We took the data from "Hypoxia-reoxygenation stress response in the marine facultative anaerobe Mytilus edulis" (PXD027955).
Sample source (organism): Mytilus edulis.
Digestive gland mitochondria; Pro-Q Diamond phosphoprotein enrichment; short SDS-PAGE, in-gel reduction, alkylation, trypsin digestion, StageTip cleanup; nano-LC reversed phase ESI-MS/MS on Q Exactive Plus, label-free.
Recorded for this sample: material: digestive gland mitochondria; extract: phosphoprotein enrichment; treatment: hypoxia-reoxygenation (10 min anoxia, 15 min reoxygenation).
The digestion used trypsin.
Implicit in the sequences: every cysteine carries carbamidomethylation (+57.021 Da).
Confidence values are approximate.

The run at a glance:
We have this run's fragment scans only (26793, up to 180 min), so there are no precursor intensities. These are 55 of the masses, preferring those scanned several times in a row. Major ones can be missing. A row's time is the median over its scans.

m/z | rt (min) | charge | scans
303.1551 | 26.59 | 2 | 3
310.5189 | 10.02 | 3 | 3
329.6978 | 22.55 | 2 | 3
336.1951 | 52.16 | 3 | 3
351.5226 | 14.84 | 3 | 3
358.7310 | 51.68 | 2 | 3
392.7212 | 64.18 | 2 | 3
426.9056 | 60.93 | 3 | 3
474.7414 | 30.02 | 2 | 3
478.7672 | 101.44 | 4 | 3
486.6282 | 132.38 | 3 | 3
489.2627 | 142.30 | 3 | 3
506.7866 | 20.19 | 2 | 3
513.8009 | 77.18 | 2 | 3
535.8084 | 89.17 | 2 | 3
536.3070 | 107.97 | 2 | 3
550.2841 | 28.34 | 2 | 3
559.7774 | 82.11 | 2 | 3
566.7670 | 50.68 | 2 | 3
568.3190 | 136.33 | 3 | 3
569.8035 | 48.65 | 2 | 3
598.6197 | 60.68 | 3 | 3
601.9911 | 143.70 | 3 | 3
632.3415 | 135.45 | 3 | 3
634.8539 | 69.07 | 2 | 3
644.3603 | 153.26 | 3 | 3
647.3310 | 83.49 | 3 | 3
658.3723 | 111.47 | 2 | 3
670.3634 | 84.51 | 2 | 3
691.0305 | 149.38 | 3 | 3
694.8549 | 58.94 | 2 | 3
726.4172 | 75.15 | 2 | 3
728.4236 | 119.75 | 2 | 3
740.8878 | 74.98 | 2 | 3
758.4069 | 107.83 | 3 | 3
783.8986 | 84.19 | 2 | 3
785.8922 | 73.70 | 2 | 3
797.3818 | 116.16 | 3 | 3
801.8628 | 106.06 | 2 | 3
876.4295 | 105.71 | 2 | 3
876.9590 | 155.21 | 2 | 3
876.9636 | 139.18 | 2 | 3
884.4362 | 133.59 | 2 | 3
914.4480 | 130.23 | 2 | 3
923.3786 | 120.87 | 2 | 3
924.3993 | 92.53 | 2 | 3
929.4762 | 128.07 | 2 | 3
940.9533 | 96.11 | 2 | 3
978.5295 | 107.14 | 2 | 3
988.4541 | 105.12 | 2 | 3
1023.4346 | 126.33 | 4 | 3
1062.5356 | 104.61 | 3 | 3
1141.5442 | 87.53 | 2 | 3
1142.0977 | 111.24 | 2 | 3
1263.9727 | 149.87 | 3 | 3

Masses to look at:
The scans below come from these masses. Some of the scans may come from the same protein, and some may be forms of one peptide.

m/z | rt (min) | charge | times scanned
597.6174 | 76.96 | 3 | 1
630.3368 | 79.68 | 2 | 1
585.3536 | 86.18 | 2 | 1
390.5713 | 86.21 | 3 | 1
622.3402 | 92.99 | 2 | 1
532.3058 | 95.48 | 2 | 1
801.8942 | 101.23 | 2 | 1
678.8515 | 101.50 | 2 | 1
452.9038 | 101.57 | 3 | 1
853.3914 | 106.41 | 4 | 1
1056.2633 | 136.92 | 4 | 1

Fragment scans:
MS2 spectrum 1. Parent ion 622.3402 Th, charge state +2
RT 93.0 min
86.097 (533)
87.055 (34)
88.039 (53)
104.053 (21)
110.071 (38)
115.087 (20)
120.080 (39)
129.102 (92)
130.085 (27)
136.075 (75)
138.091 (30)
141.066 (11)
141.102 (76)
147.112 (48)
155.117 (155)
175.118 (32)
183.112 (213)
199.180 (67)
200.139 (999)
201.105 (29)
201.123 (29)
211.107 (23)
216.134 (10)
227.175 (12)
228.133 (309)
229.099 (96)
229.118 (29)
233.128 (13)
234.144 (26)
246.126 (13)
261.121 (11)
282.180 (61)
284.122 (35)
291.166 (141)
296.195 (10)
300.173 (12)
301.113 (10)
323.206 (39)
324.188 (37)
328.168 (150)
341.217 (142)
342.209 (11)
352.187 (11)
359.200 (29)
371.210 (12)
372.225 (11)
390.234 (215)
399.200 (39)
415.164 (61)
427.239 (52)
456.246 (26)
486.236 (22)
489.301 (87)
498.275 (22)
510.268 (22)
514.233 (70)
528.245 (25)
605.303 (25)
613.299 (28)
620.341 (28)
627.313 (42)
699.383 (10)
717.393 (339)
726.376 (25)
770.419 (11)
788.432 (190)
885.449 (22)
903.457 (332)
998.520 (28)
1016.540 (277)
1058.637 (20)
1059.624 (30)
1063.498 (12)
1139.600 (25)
Labelled peaks: 147.112: y1, 234.144: y2, 291.166: y3, 390.234: y4, 489.301: y5, 620.341: y6, 717.393: y7, 359.200: y7²⁺, 788.432: y8, 903.457: y9, 1016.540: y10, 228.133: b2, 341.217: b3, 456.246: b4, 129.102: y1-H2O, 130.085: y1-NH3, 216.134: y2-H2O, 372.225: y4-H2O, 699.383: y7-H2O, 770.419: y8-H2O, 885.449: y9-H2O, 211.107: b2-NH3, 323.206: b3-H2O, 324.188: b3-NH3, 87.055: a1, 200.139: a2, 199.180: int. LL-CO, 201.105: int. PM-CO, 201.123: int. LD-CO, 227.175: int. LL, 229.099: int. PM, 229.118: int. LD, 284.122: int. DAP, 328.168: int. PMV, 415.164: int. DAPM, 427.239: int. PMVV, 86.097: imm. L/I, 88.039: imm. D, 104.053: imm. M
Peptide candidates:
1. NLLDAPMVVGSK - 99%

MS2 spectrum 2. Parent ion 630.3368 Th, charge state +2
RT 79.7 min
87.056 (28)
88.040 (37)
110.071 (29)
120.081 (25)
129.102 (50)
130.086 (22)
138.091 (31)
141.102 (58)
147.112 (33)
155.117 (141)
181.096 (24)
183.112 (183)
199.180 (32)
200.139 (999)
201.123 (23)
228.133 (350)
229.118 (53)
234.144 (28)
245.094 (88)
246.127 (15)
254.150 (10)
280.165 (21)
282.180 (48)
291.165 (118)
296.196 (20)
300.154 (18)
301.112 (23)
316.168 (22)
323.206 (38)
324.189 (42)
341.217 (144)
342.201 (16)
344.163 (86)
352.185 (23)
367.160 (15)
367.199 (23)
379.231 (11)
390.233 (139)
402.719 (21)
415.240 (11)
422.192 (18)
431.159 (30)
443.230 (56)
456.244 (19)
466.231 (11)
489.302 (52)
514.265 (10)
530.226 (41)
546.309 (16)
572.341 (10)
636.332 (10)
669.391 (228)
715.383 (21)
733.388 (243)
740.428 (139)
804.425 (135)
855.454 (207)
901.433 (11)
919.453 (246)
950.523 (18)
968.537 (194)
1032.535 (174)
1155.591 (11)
Relative to scan 1, this peptide measures about 15.99 Da heavier. Shared peaks include that scan's b2, b3, b4, y1, y2, y3, y4 and y5. Moved by the same mass, divided by the ion's charge: scan 1's y6 to 636.332, y7 to 733.388, y7²⁺ to 367.199, y8 to 804.425, y9 to 919.453.
Labelled peaks: 147.112: y1, 234.144: y2, 291.165: y3, 390.233: y4, 489.302: y5, 636.332: y6, 733.388: y7, 367.199: y7²⁺, 804.425: y8, 402.719: y8²⁺, 919.453: y9, 1032.535: y10, 228.133: b2, 341.217: b3, 456.244: b4, 129.102: y1-H2O, 130.086: y1-NH3, 572.341: y6-CH4SO, 669.391: y7-CH4SO, 715.383: y7-H2O, 740.428: y8-CH4SO, 855.454: y9-CH4SO, 968.537: y10-CH4SO, 323.206: b3-H2O, 324.189: b3-NH3, 87.056: a1, 200.139: a2, 201.123: int. LD-CO, 229.118: int. LD, 245.094: int. PM[Oxidation], 300.154: int. LDA, 342.201: int. LLD, 344.163: int. PM[Oxidation]V, 431.159: int. DAPM[Oxidation], 443.230: int. PM[Oxidation]VV, 88.040: imm. D
Peptide candidates:
1. NLLDAPM[Oxidation]VVGSK - 99%

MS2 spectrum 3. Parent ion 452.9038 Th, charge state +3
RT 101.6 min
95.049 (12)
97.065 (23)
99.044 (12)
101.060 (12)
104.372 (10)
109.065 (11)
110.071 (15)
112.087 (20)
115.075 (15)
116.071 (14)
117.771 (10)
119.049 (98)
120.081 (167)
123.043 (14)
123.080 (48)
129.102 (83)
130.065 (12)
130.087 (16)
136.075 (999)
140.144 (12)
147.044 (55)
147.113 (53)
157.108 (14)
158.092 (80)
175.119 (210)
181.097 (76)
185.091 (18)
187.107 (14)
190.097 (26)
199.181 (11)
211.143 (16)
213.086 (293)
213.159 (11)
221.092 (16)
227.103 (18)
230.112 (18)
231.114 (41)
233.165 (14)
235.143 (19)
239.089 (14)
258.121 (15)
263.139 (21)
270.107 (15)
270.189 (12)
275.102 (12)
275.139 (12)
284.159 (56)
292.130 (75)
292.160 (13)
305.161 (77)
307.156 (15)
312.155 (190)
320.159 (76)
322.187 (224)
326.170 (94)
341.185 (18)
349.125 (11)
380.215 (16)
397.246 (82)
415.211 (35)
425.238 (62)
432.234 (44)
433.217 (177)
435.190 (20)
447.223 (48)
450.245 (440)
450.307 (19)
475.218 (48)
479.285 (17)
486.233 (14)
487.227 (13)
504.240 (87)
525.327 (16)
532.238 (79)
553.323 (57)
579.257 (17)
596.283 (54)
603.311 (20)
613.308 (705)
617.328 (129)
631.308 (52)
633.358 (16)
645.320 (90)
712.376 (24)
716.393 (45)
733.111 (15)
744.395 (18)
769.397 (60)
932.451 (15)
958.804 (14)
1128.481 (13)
Labelled peaks: 175.119: y1, 322.187: y2, 450.245: y3, 613.308: y4, 307.156: y4²⁺, 712.376: y5, 769.397: y6, 932.451: y7, 211.143: b2, 326.170: b3, 425.238: b4, 645.320: b6, 744.395: b7, 157.108: y1-H2O, 158.092: y1-NH3, 305.161: y2-NH3, 432.234: y3-H2O, 433.217: y3-NH3, 596.283: y4-NH3, 397.246: a4, 617.328: a6, 716.393: a7, 447.223: precursor-NH3³⁺, 185.091: int. PD-CO, 213.086: int. PD, 221.092: int. YG, 235.143: int. VY-CO, 263.139: int. VY, 292.130: int. YQ, 312.155: int. PDV, 320.159: int. VYG, 435.190: int. DVYG, 475.218: int. PDVY, 532.238: int. PDVYG, 631.308: int. PDVYGV, 112.087: imm. R-NH3, 120.081: imm. F, 136.075: imm. Y
Peptide candidates:
1. LPDVYGVYQFR - 99%

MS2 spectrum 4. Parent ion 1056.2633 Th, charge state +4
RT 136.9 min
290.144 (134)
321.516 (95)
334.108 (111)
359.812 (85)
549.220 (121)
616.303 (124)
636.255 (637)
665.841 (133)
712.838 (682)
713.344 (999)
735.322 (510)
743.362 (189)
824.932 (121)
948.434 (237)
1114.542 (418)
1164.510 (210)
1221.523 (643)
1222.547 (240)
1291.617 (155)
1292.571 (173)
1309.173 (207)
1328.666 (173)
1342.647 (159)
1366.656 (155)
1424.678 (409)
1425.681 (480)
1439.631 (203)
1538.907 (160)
Labelled peaks: 290.144: y2, 549.220: y5, 636.255: y6, 735.322: y7, 948.434: y9, 1164.510: y11, 1221.523: y12, 1292.571: y13, 1439.631: y14, 616.303: b10²⁺, 665.841: b11²⁺, 1114.542: b19²⁺, 743.362: b19³⁺
Peptide candidates:
1. LFDM[Oxidation]RDPNLLVNVFQGHSQPVTSAVFAGSENVVSGSDDR at M+1 - 85%

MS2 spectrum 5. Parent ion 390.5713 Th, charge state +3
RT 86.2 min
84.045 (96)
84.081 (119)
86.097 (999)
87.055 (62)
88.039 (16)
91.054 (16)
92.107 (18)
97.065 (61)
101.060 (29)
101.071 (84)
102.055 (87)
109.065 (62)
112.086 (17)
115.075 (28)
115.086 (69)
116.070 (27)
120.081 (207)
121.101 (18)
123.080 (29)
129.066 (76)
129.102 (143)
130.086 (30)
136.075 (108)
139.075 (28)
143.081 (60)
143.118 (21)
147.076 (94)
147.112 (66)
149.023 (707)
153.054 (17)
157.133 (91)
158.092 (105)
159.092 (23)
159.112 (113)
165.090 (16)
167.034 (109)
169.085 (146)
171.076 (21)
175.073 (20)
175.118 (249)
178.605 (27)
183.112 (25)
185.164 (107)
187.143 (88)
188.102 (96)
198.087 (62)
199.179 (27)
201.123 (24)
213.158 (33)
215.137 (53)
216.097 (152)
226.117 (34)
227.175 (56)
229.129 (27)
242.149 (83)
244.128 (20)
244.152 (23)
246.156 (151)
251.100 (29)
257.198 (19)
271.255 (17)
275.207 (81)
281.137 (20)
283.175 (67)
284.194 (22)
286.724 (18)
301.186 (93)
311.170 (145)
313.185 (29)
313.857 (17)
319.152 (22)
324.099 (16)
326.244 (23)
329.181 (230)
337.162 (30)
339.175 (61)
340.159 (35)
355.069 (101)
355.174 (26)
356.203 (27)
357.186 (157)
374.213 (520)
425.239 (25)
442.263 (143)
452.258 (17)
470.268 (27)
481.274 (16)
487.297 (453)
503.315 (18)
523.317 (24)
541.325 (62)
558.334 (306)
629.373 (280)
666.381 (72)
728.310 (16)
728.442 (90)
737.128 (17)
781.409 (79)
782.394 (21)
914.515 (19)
Labelled peaks: 175.118: y1, 246.156: y2, 374.213: y3, 487.297: y4, 244.152: y4²⁺, 558.334: y5, 629.373: y6, 728.442: y7, 216.097: b2, 329.181: b3, 442.263: b4, 158.092: y1-NH3, 229.129: y2-NH3, 356.203: y3-H2O, 357.186: y3-NH3, 470.268: y4-NH3, 198.087: b2-H2O, 311.170: b3-H2O, 425.239: b4-NH3, 523.317: b5-H2O, 666.381: b7-NH3, 87.055: a1, 188.102: a2, 301.186: a3, 115.086: int. AA-CO, 143.081: int. AA, 185.164: int. LV-CO, 187.143: int. TL-CO, 199.179: int. LL-CO, 213.158: int. LV, 215.137: int. TL, 227.175: int. LL, 242.149: int. LQ, 284.194: int. LVA, 313.185: int. ALQ, 326.244: int. LLV, 84.045: imm. Q-NH3, 86.097: imm. L/I, 101.071: imm. Q, 112.086: imm. R-NH3
Peptide candidates:
1. NTLLVAALQAR - 99%

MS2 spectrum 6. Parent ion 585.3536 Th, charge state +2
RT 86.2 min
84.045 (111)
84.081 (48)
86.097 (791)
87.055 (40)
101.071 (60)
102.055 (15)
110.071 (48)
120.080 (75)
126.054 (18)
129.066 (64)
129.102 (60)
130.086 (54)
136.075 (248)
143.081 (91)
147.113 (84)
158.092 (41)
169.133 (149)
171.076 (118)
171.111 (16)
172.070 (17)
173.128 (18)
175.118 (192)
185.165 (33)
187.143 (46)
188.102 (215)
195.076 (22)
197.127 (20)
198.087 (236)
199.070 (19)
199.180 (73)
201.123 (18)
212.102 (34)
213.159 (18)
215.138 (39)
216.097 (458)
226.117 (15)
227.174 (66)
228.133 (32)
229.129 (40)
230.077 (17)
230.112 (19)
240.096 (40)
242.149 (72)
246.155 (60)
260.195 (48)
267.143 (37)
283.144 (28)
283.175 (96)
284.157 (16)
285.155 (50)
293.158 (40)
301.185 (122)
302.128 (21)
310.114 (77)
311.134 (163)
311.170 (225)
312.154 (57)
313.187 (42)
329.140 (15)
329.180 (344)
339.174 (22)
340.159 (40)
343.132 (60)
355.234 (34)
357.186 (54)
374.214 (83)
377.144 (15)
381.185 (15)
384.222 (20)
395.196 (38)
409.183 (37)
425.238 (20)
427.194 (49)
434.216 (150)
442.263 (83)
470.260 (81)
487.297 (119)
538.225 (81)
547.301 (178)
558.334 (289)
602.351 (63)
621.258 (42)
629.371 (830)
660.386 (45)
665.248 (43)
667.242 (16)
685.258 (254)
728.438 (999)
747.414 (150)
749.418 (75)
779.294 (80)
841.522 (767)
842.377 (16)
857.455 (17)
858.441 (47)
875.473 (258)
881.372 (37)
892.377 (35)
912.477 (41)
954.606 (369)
Same neutral mass as scan 5, at another charge and at about the same time. Recurring here: scan 5's b4, y1, y2, y3, y4, y5, y6 and y7.
Labelled peaks: 175.118: y1, 246.155: y2, 374.214: y3, 487.297: y4, 558.334: y5, 629.371: y6, 728.438: y7, 841.522: y8, 954.606: y9, 216.097: b2, 329.180: b3, 442.263: b4, 158.092: y1-NH3, 229.129: y2-NH3, 357.186: y3-NH3, 198.087: b2-H2O, 199.070: b2-NH3, 311.170: b3-H2O, 312.154: b3-NH3, 425.238: b4-NH3, 87.055: a1, 188.102: a2, 301.185: a3, 143.081: int. AA, 171.111: int. VA, 185.165: int. LV-CO, 187.143: int. TL-CO, 197.127: int. TL-H2O, 199.180: int. LL-CO, 213.159: int. LV, 215.138: int. TL, 227.174: int. LL, 242.149: int. LQ, 313.187: int. ALQ, 355.234: int. LVAA, 384.222: int. AALQ, 84.045: imm. Q-NH3, 86.097: imm. L/I, 101.071: imm. Q
Peptide candidates:
1. NTLLVAALQAR - 99%

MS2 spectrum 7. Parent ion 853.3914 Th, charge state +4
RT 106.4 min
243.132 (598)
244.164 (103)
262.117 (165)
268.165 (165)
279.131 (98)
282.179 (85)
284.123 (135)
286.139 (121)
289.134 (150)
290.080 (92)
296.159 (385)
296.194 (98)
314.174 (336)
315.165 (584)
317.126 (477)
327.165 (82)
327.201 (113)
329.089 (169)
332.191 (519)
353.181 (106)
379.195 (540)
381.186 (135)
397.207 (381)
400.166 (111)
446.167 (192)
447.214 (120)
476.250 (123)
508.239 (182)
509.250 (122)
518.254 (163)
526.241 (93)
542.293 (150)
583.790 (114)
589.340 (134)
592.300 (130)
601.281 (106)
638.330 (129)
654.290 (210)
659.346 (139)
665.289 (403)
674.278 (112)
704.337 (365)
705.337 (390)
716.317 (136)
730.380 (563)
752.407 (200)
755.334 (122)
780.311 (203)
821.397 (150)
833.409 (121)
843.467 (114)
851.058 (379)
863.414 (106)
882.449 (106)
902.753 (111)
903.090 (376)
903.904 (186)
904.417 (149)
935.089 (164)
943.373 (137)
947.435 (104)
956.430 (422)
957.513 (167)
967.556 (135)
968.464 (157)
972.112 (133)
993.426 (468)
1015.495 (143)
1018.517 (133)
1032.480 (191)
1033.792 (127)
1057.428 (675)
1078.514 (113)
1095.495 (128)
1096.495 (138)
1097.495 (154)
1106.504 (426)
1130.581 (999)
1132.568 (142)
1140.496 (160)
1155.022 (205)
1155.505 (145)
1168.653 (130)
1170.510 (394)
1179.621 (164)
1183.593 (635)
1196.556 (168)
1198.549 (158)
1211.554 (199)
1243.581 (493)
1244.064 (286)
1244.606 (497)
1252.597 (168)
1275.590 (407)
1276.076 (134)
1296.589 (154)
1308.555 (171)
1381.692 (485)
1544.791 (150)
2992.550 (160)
Labelled peaks: 332.191: y3, 447.214: y4, 518.254: y5, 665.289: y6, 780.311: y7, 943.373: y8, 1057.428: y9, 1170.510: y10, 654.290: y11²⁺, 903.904: y16²⁺, 1032.480: y18²⁺, 1275.590: y22²⁺, 902.753: y24³⁺, 243.132: b2, 314.174: b3, 315.165: y3-NH3, 716.317: y7-CH4SO, 993.426: y9-CH4SO, 1106.504: y10-CH4SO, 1243.581: y22-CH4SO²⁺, 296.159: b3-H2O, 397.207: b4-H2O, 526.241: b5-H2O, 286.139: int. GVE, 317.126: int. CGV, 446.167: int. ECGV, 903.090: y24³⁺+i
Peptide candidates:
1. ELATECGVELDEEKTAVIDHLNYDM[Oxidation]ADQGK at M+1 - 95%

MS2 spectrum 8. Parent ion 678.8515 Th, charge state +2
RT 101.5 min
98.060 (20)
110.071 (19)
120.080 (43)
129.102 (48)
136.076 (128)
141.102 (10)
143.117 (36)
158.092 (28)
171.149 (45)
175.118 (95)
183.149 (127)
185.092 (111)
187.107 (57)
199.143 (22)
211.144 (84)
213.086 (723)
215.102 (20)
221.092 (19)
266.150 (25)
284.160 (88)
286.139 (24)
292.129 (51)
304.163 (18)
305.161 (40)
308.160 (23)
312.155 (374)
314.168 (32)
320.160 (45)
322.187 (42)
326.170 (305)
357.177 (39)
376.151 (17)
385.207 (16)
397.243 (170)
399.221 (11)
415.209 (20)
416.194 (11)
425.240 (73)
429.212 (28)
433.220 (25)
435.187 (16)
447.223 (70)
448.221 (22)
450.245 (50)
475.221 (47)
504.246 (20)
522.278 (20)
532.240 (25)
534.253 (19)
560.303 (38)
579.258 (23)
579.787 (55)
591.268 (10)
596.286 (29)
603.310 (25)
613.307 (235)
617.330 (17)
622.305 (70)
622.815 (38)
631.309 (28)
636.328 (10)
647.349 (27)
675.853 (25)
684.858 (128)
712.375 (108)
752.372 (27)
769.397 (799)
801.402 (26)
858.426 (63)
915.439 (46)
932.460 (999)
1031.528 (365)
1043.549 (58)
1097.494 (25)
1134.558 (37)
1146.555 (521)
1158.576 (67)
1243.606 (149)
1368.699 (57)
Same neutral mass as scan 3, at another charge and at about the same time. Shared peaks include that scan's b4, y1, y2, y3, y4, y5, y6 and y7.
Labelled peaks: 175.118: y1, 322.187: y2, 450.245: y3, 613.307: y4, 712.375: y5, 769.397: y6, 385.207: y6²⁺, 932.460: y7, 1031.528: y8, 1146.555: y9, 1243.606: y10, 622.305: y10²⁺, 211.144: b2, 326.170: b3, 425.240: b4, 158.092: y1-NH3, 305.161: y2-NH3, 433.220: y3-NH3, 596.286: y4-NH3, 752.372: y6-NH3, 915.439: y7-NH3, 308.160: b3-H2O, 183.149: a2, 397.243: a4, 185.092: int. PD-CO, 187.107: int. DV-CO, 213.086: int. PD, 215.102: int. DV, 221.092: int. YG, 292.129: int. YQ, 312.155: int. PDV, 320.160: int. VYG, 435.187: int. DVYG, 448.221: int. GVYQ, 475.221: int. PDVY, 532.240: int. PDVYG, 631.309: int. PDVYGV, 120.080: imm. F, 136.076: imm. Y
Peptide candidates:
1. LPDVYGVYQFR - 99%

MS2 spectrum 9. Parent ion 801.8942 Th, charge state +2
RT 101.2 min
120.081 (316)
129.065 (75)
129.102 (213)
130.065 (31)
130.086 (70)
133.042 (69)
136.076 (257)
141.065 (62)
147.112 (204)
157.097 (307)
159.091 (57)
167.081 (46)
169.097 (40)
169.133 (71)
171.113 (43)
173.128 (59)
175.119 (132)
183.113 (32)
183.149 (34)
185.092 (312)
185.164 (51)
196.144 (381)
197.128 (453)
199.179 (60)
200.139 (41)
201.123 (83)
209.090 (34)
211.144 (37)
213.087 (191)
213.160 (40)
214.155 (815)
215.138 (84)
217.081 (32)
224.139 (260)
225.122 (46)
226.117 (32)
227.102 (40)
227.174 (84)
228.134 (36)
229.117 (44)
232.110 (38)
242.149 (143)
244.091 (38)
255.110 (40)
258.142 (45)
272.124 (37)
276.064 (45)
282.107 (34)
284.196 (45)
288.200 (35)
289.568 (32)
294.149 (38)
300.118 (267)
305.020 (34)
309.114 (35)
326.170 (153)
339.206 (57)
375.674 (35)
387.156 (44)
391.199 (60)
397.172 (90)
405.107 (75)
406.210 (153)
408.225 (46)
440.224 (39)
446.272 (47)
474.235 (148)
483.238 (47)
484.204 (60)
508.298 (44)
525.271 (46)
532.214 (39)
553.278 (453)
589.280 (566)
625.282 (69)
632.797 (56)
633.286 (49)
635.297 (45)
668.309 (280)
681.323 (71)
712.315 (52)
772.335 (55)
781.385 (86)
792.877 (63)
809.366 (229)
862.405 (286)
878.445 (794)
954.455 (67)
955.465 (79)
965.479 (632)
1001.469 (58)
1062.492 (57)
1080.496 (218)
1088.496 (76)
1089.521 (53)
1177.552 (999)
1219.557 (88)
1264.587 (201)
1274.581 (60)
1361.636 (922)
Labelled peaks: 147.112: y1, 406.210: y3, 553.278: y4, 668.309: y5, 781.385: y6, 878.445: y7, 965.479: y8, 483.238: y8²⁺, 1080.496: y9, 1177.552: y10, 589.280: y10²⁺, 1264.587: y11, 632.797: y11²⁺, 1361.636: y12, 681.323: y12²⁺, 242.149: b2, 339.206: b3, 129.102: y1-H2O, 130.086: y1-NH3, 474.235: y8-H2O²⁺, 1062.492: y9-H2O, 224.139: b2-H2O, 225.122: b2-NH3, 408.225: b4-H2O, 214.155: a2, 792.877: precursor-H2O²⁺, 157.097: int. PS-CO, 167.081: int. PS-H2O, 183.149: int. LP-CO, 185.092: int. PS, 201.123: int. LD-CO, 211.144: int. LP, 213.087: int. PD, 229.117: int. LD, 282.107: int. SPD-H2O, 300.118: int. SPD, 326.170: int. PLD, 397.172: int. PSPD, 484.204: int. PSPDS, 625.282: int. PDSPLD, 120.081: imm. F, 133.042: imm. C(cam)
Peptide candidates:
1. QLPSPDSPLDFCVK - 99%

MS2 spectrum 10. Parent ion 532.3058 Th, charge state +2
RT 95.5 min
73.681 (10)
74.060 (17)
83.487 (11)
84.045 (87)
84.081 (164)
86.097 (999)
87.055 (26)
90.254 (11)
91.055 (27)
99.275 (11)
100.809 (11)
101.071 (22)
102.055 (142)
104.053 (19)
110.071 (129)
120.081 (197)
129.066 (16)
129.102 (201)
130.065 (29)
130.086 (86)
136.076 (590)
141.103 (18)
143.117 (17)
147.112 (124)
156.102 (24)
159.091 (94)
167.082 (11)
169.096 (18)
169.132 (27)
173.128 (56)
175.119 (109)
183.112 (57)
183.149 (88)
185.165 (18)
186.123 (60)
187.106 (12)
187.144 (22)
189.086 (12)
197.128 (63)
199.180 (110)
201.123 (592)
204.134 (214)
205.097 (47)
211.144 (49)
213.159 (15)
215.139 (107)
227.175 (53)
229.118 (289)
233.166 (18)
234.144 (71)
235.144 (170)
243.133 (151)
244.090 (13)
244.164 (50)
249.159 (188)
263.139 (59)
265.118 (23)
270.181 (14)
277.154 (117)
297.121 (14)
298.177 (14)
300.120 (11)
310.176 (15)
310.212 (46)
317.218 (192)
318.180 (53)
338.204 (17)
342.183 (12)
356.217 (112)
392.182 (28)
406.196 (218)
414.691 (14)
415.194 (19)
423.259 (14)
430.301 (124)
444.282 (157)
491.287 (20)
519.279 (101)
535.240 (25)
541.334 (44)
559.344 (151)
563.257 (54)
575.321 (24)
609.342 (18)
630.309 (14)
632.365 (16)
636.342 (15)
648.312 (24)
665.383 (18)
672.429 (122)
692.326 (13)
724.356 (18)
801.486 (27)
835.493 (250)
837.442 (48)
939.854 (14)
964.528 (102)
Labelled peaks: 147.112: y1, 204.134: y2, 317.218: y3, 430.301: y4, 559.344: y5, 672.429: y6, 835.493: y7, 964.528: y8, 229.118: b2, 392.182: b3, 129.102: y1-H2O, 130.086: y1-NH3, 186.123: y2-H2O, 187.106: y2-NH3, 541.334: y5-H2O, 201.123: a2, 199.180: int. LL-CO, 215.139: int. IE-CO, 227.175: int. LL, 243.133: int. IE, 249.159: int. YI-CO, 277.154: int. YI, 338.204: int. IEL-H2O, 356.217: int. IEL, 406.196: int. EYI, 519.279: int. YIEL, 535.240: int. EYIE, 84.045: imm. E-H2O, 84.081: imm. K-NH3, 86.097: imm. L/I, 102.055: imm. E, 136.076: imm. Y
Peptide candidates:
1. VEYIELLGK - 99%

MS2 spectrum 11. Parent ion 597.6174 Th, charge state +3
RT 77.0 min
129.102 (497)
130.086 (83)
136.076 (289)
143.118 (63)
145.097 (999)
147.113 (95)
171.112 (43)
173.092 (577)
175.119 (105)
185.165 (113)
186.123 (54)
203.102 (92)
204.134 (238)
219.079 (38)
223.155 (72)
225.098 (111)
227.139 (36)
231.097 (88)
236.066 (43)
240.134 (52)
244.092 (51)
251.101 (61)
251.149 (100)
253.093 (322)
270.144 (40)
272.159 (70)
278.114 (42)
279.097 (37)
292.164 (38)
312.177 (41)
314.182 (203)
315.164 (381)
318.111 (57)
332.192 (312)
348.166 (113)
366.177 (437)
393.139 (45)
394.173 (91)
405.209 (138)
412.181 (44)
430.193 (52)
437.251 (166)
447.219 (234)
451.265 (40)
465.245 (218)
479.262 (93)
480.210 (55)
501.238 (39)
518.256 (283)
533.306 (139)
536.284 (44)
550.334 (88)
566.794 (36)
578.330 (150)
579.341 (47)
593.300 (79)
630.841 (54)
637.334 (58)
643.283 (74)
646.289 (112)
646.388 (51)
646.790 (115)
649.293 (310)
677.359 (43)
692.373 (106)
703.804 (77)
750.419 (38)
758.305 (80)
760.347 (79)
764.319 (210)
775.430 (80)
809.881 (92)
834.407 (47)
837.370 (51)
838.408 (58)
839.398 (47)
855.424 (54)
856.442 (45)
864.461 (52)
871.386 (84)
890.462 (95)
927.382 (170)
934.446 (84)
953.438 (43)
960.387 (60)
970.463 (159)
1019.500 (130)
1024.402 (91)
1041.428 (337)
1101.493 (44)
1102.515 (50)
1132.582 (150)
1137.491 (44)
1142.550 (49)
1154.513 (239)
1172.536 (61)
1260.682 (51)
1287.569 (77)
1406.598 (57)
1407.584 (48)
Labelled peaks: 147.113: y1, 204.134: y2, 332.192: y3, 447.219: y4, 518.256: y5, 649.293: y6, 764.319: y7, 927.382: y8, 1041.428: y9, 1154.513: y10, 646.289: y11²⁺, 1406.598: y12, 703.804: y12²⁺, 760.347: y13²⁺, 809.881: y14²⁺, 173.092: b2, 272.159: b3, 637.334: b6, 750.419: b7, 864.461: b8, 1142.550: b10, 129.102: y1-H2O, 130.086: y1-NH3, 186.123: y2-H2O, 314.182: y3-H2O, 315.164: y3-NH3, 430.193: y4-NH3, 1024.402: y9-NH3, 1137.491: y10-NH3, 145.097: a2, 143.118: int. AV-CO, 171.112: int. AV, 223.155: int. HL-CO, 225.098: int. DH-CO, 244.092: int. DQ, 251.101: int. YD-CO, 251.149: int. HL, 253.093: int. DH, 278.114: int. NY, 279.097: int. YD, 318.111: int. DMA, 366.177: int. IDH, 393.139: int. NYD, 465.245: int. VIDH, 479.262: int. IDHL, 136.076: imm. Y, 646.790: y11²⁺+i
Peptide candidates:
1. TAVIDHLNYDMADQGK - 99%

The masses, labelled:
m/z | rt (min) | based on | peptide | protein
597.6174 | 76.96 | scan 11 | TAVIDHLNYDMADQGK | Dolichyl-diphosphooligosaccharide--protein glycosyltransferase 48 kDa subunit (A0A8S3T8M1)
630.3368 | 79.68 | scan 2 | NLLDAPM[Oxidation]VVGSK | Dolichyl-diphosphooligosaccharide--protein glycosyltransferase 48 kDa subunit (A0A8S3T8M1)
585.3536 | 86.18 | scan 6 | NTLLVAALQAR | Dolichyl-diphosphooligosaccharide--protein glycosyltransferase 48 kDa subunit (A0A8S3T8M1)
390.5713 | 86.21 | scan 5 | NTLLVAALQAR | Dolichyl-diphosphooligosaccharide--protein glycosyltransferase 48 kDa subunit (A0A8S3T8M1)
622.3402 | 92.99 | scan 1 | NLLDAPMVVGSK | Dolichyl-diphosphooligosaccharide--protein glycosyltransferase 48 kDa subunit (A0A8S3T8M1)
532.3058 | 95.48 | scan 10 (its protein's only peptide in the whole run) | VEYIELLGK | MRPP3 (A0A8S3UHM4) (rests on one peptide)
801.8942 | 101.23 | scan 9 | QLPSPDSPLDFCVK | FARP2 (A0A8S3SGU1)
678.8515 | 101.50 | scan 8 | LPDVYGVYQFR | Dolichyl-diphosphooligosaccharide--protein glycosyltransferase 48 kDa subunit (A0A8S3T8M1)
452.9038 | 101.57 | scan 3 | LPDVYGVYQFR | Dolichyl-diphosphooligosaccharide--protein glycosyltransferase 48 kDa subunit (A0A8S3T8M1)
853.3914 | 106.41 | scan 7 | ELATECGVELDEEKTAVIDHLNYDM[Oxidation]ADQGK at M+1 | Dolichyl-diphosphooligosaccharide--protein glycosyltransferase 48 kDa subunit (A0A8S3T8M1)
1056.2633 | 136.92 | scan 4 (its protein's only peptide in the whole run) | LFDM[Oxidation]RDPNLLVNVFQGHSQPVTSAVFAGSENVVSGSDDR at M+1 | WD repeat-containing protein 37 (A0A8S3SGH3) (rests on one peptide)

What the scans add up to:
- Scans 1, 2, 3, 5, 6, 7, 8 and 11: 5 peptides of Dolichyl-diphosphooligosaccharide--protein glycosyltransferase 48 kDa subunit (MEDL_40754, A0A8S3T8M1). These scans cover residues 120-149, 159-170, 220-230 and 360-370 of its 437 residues.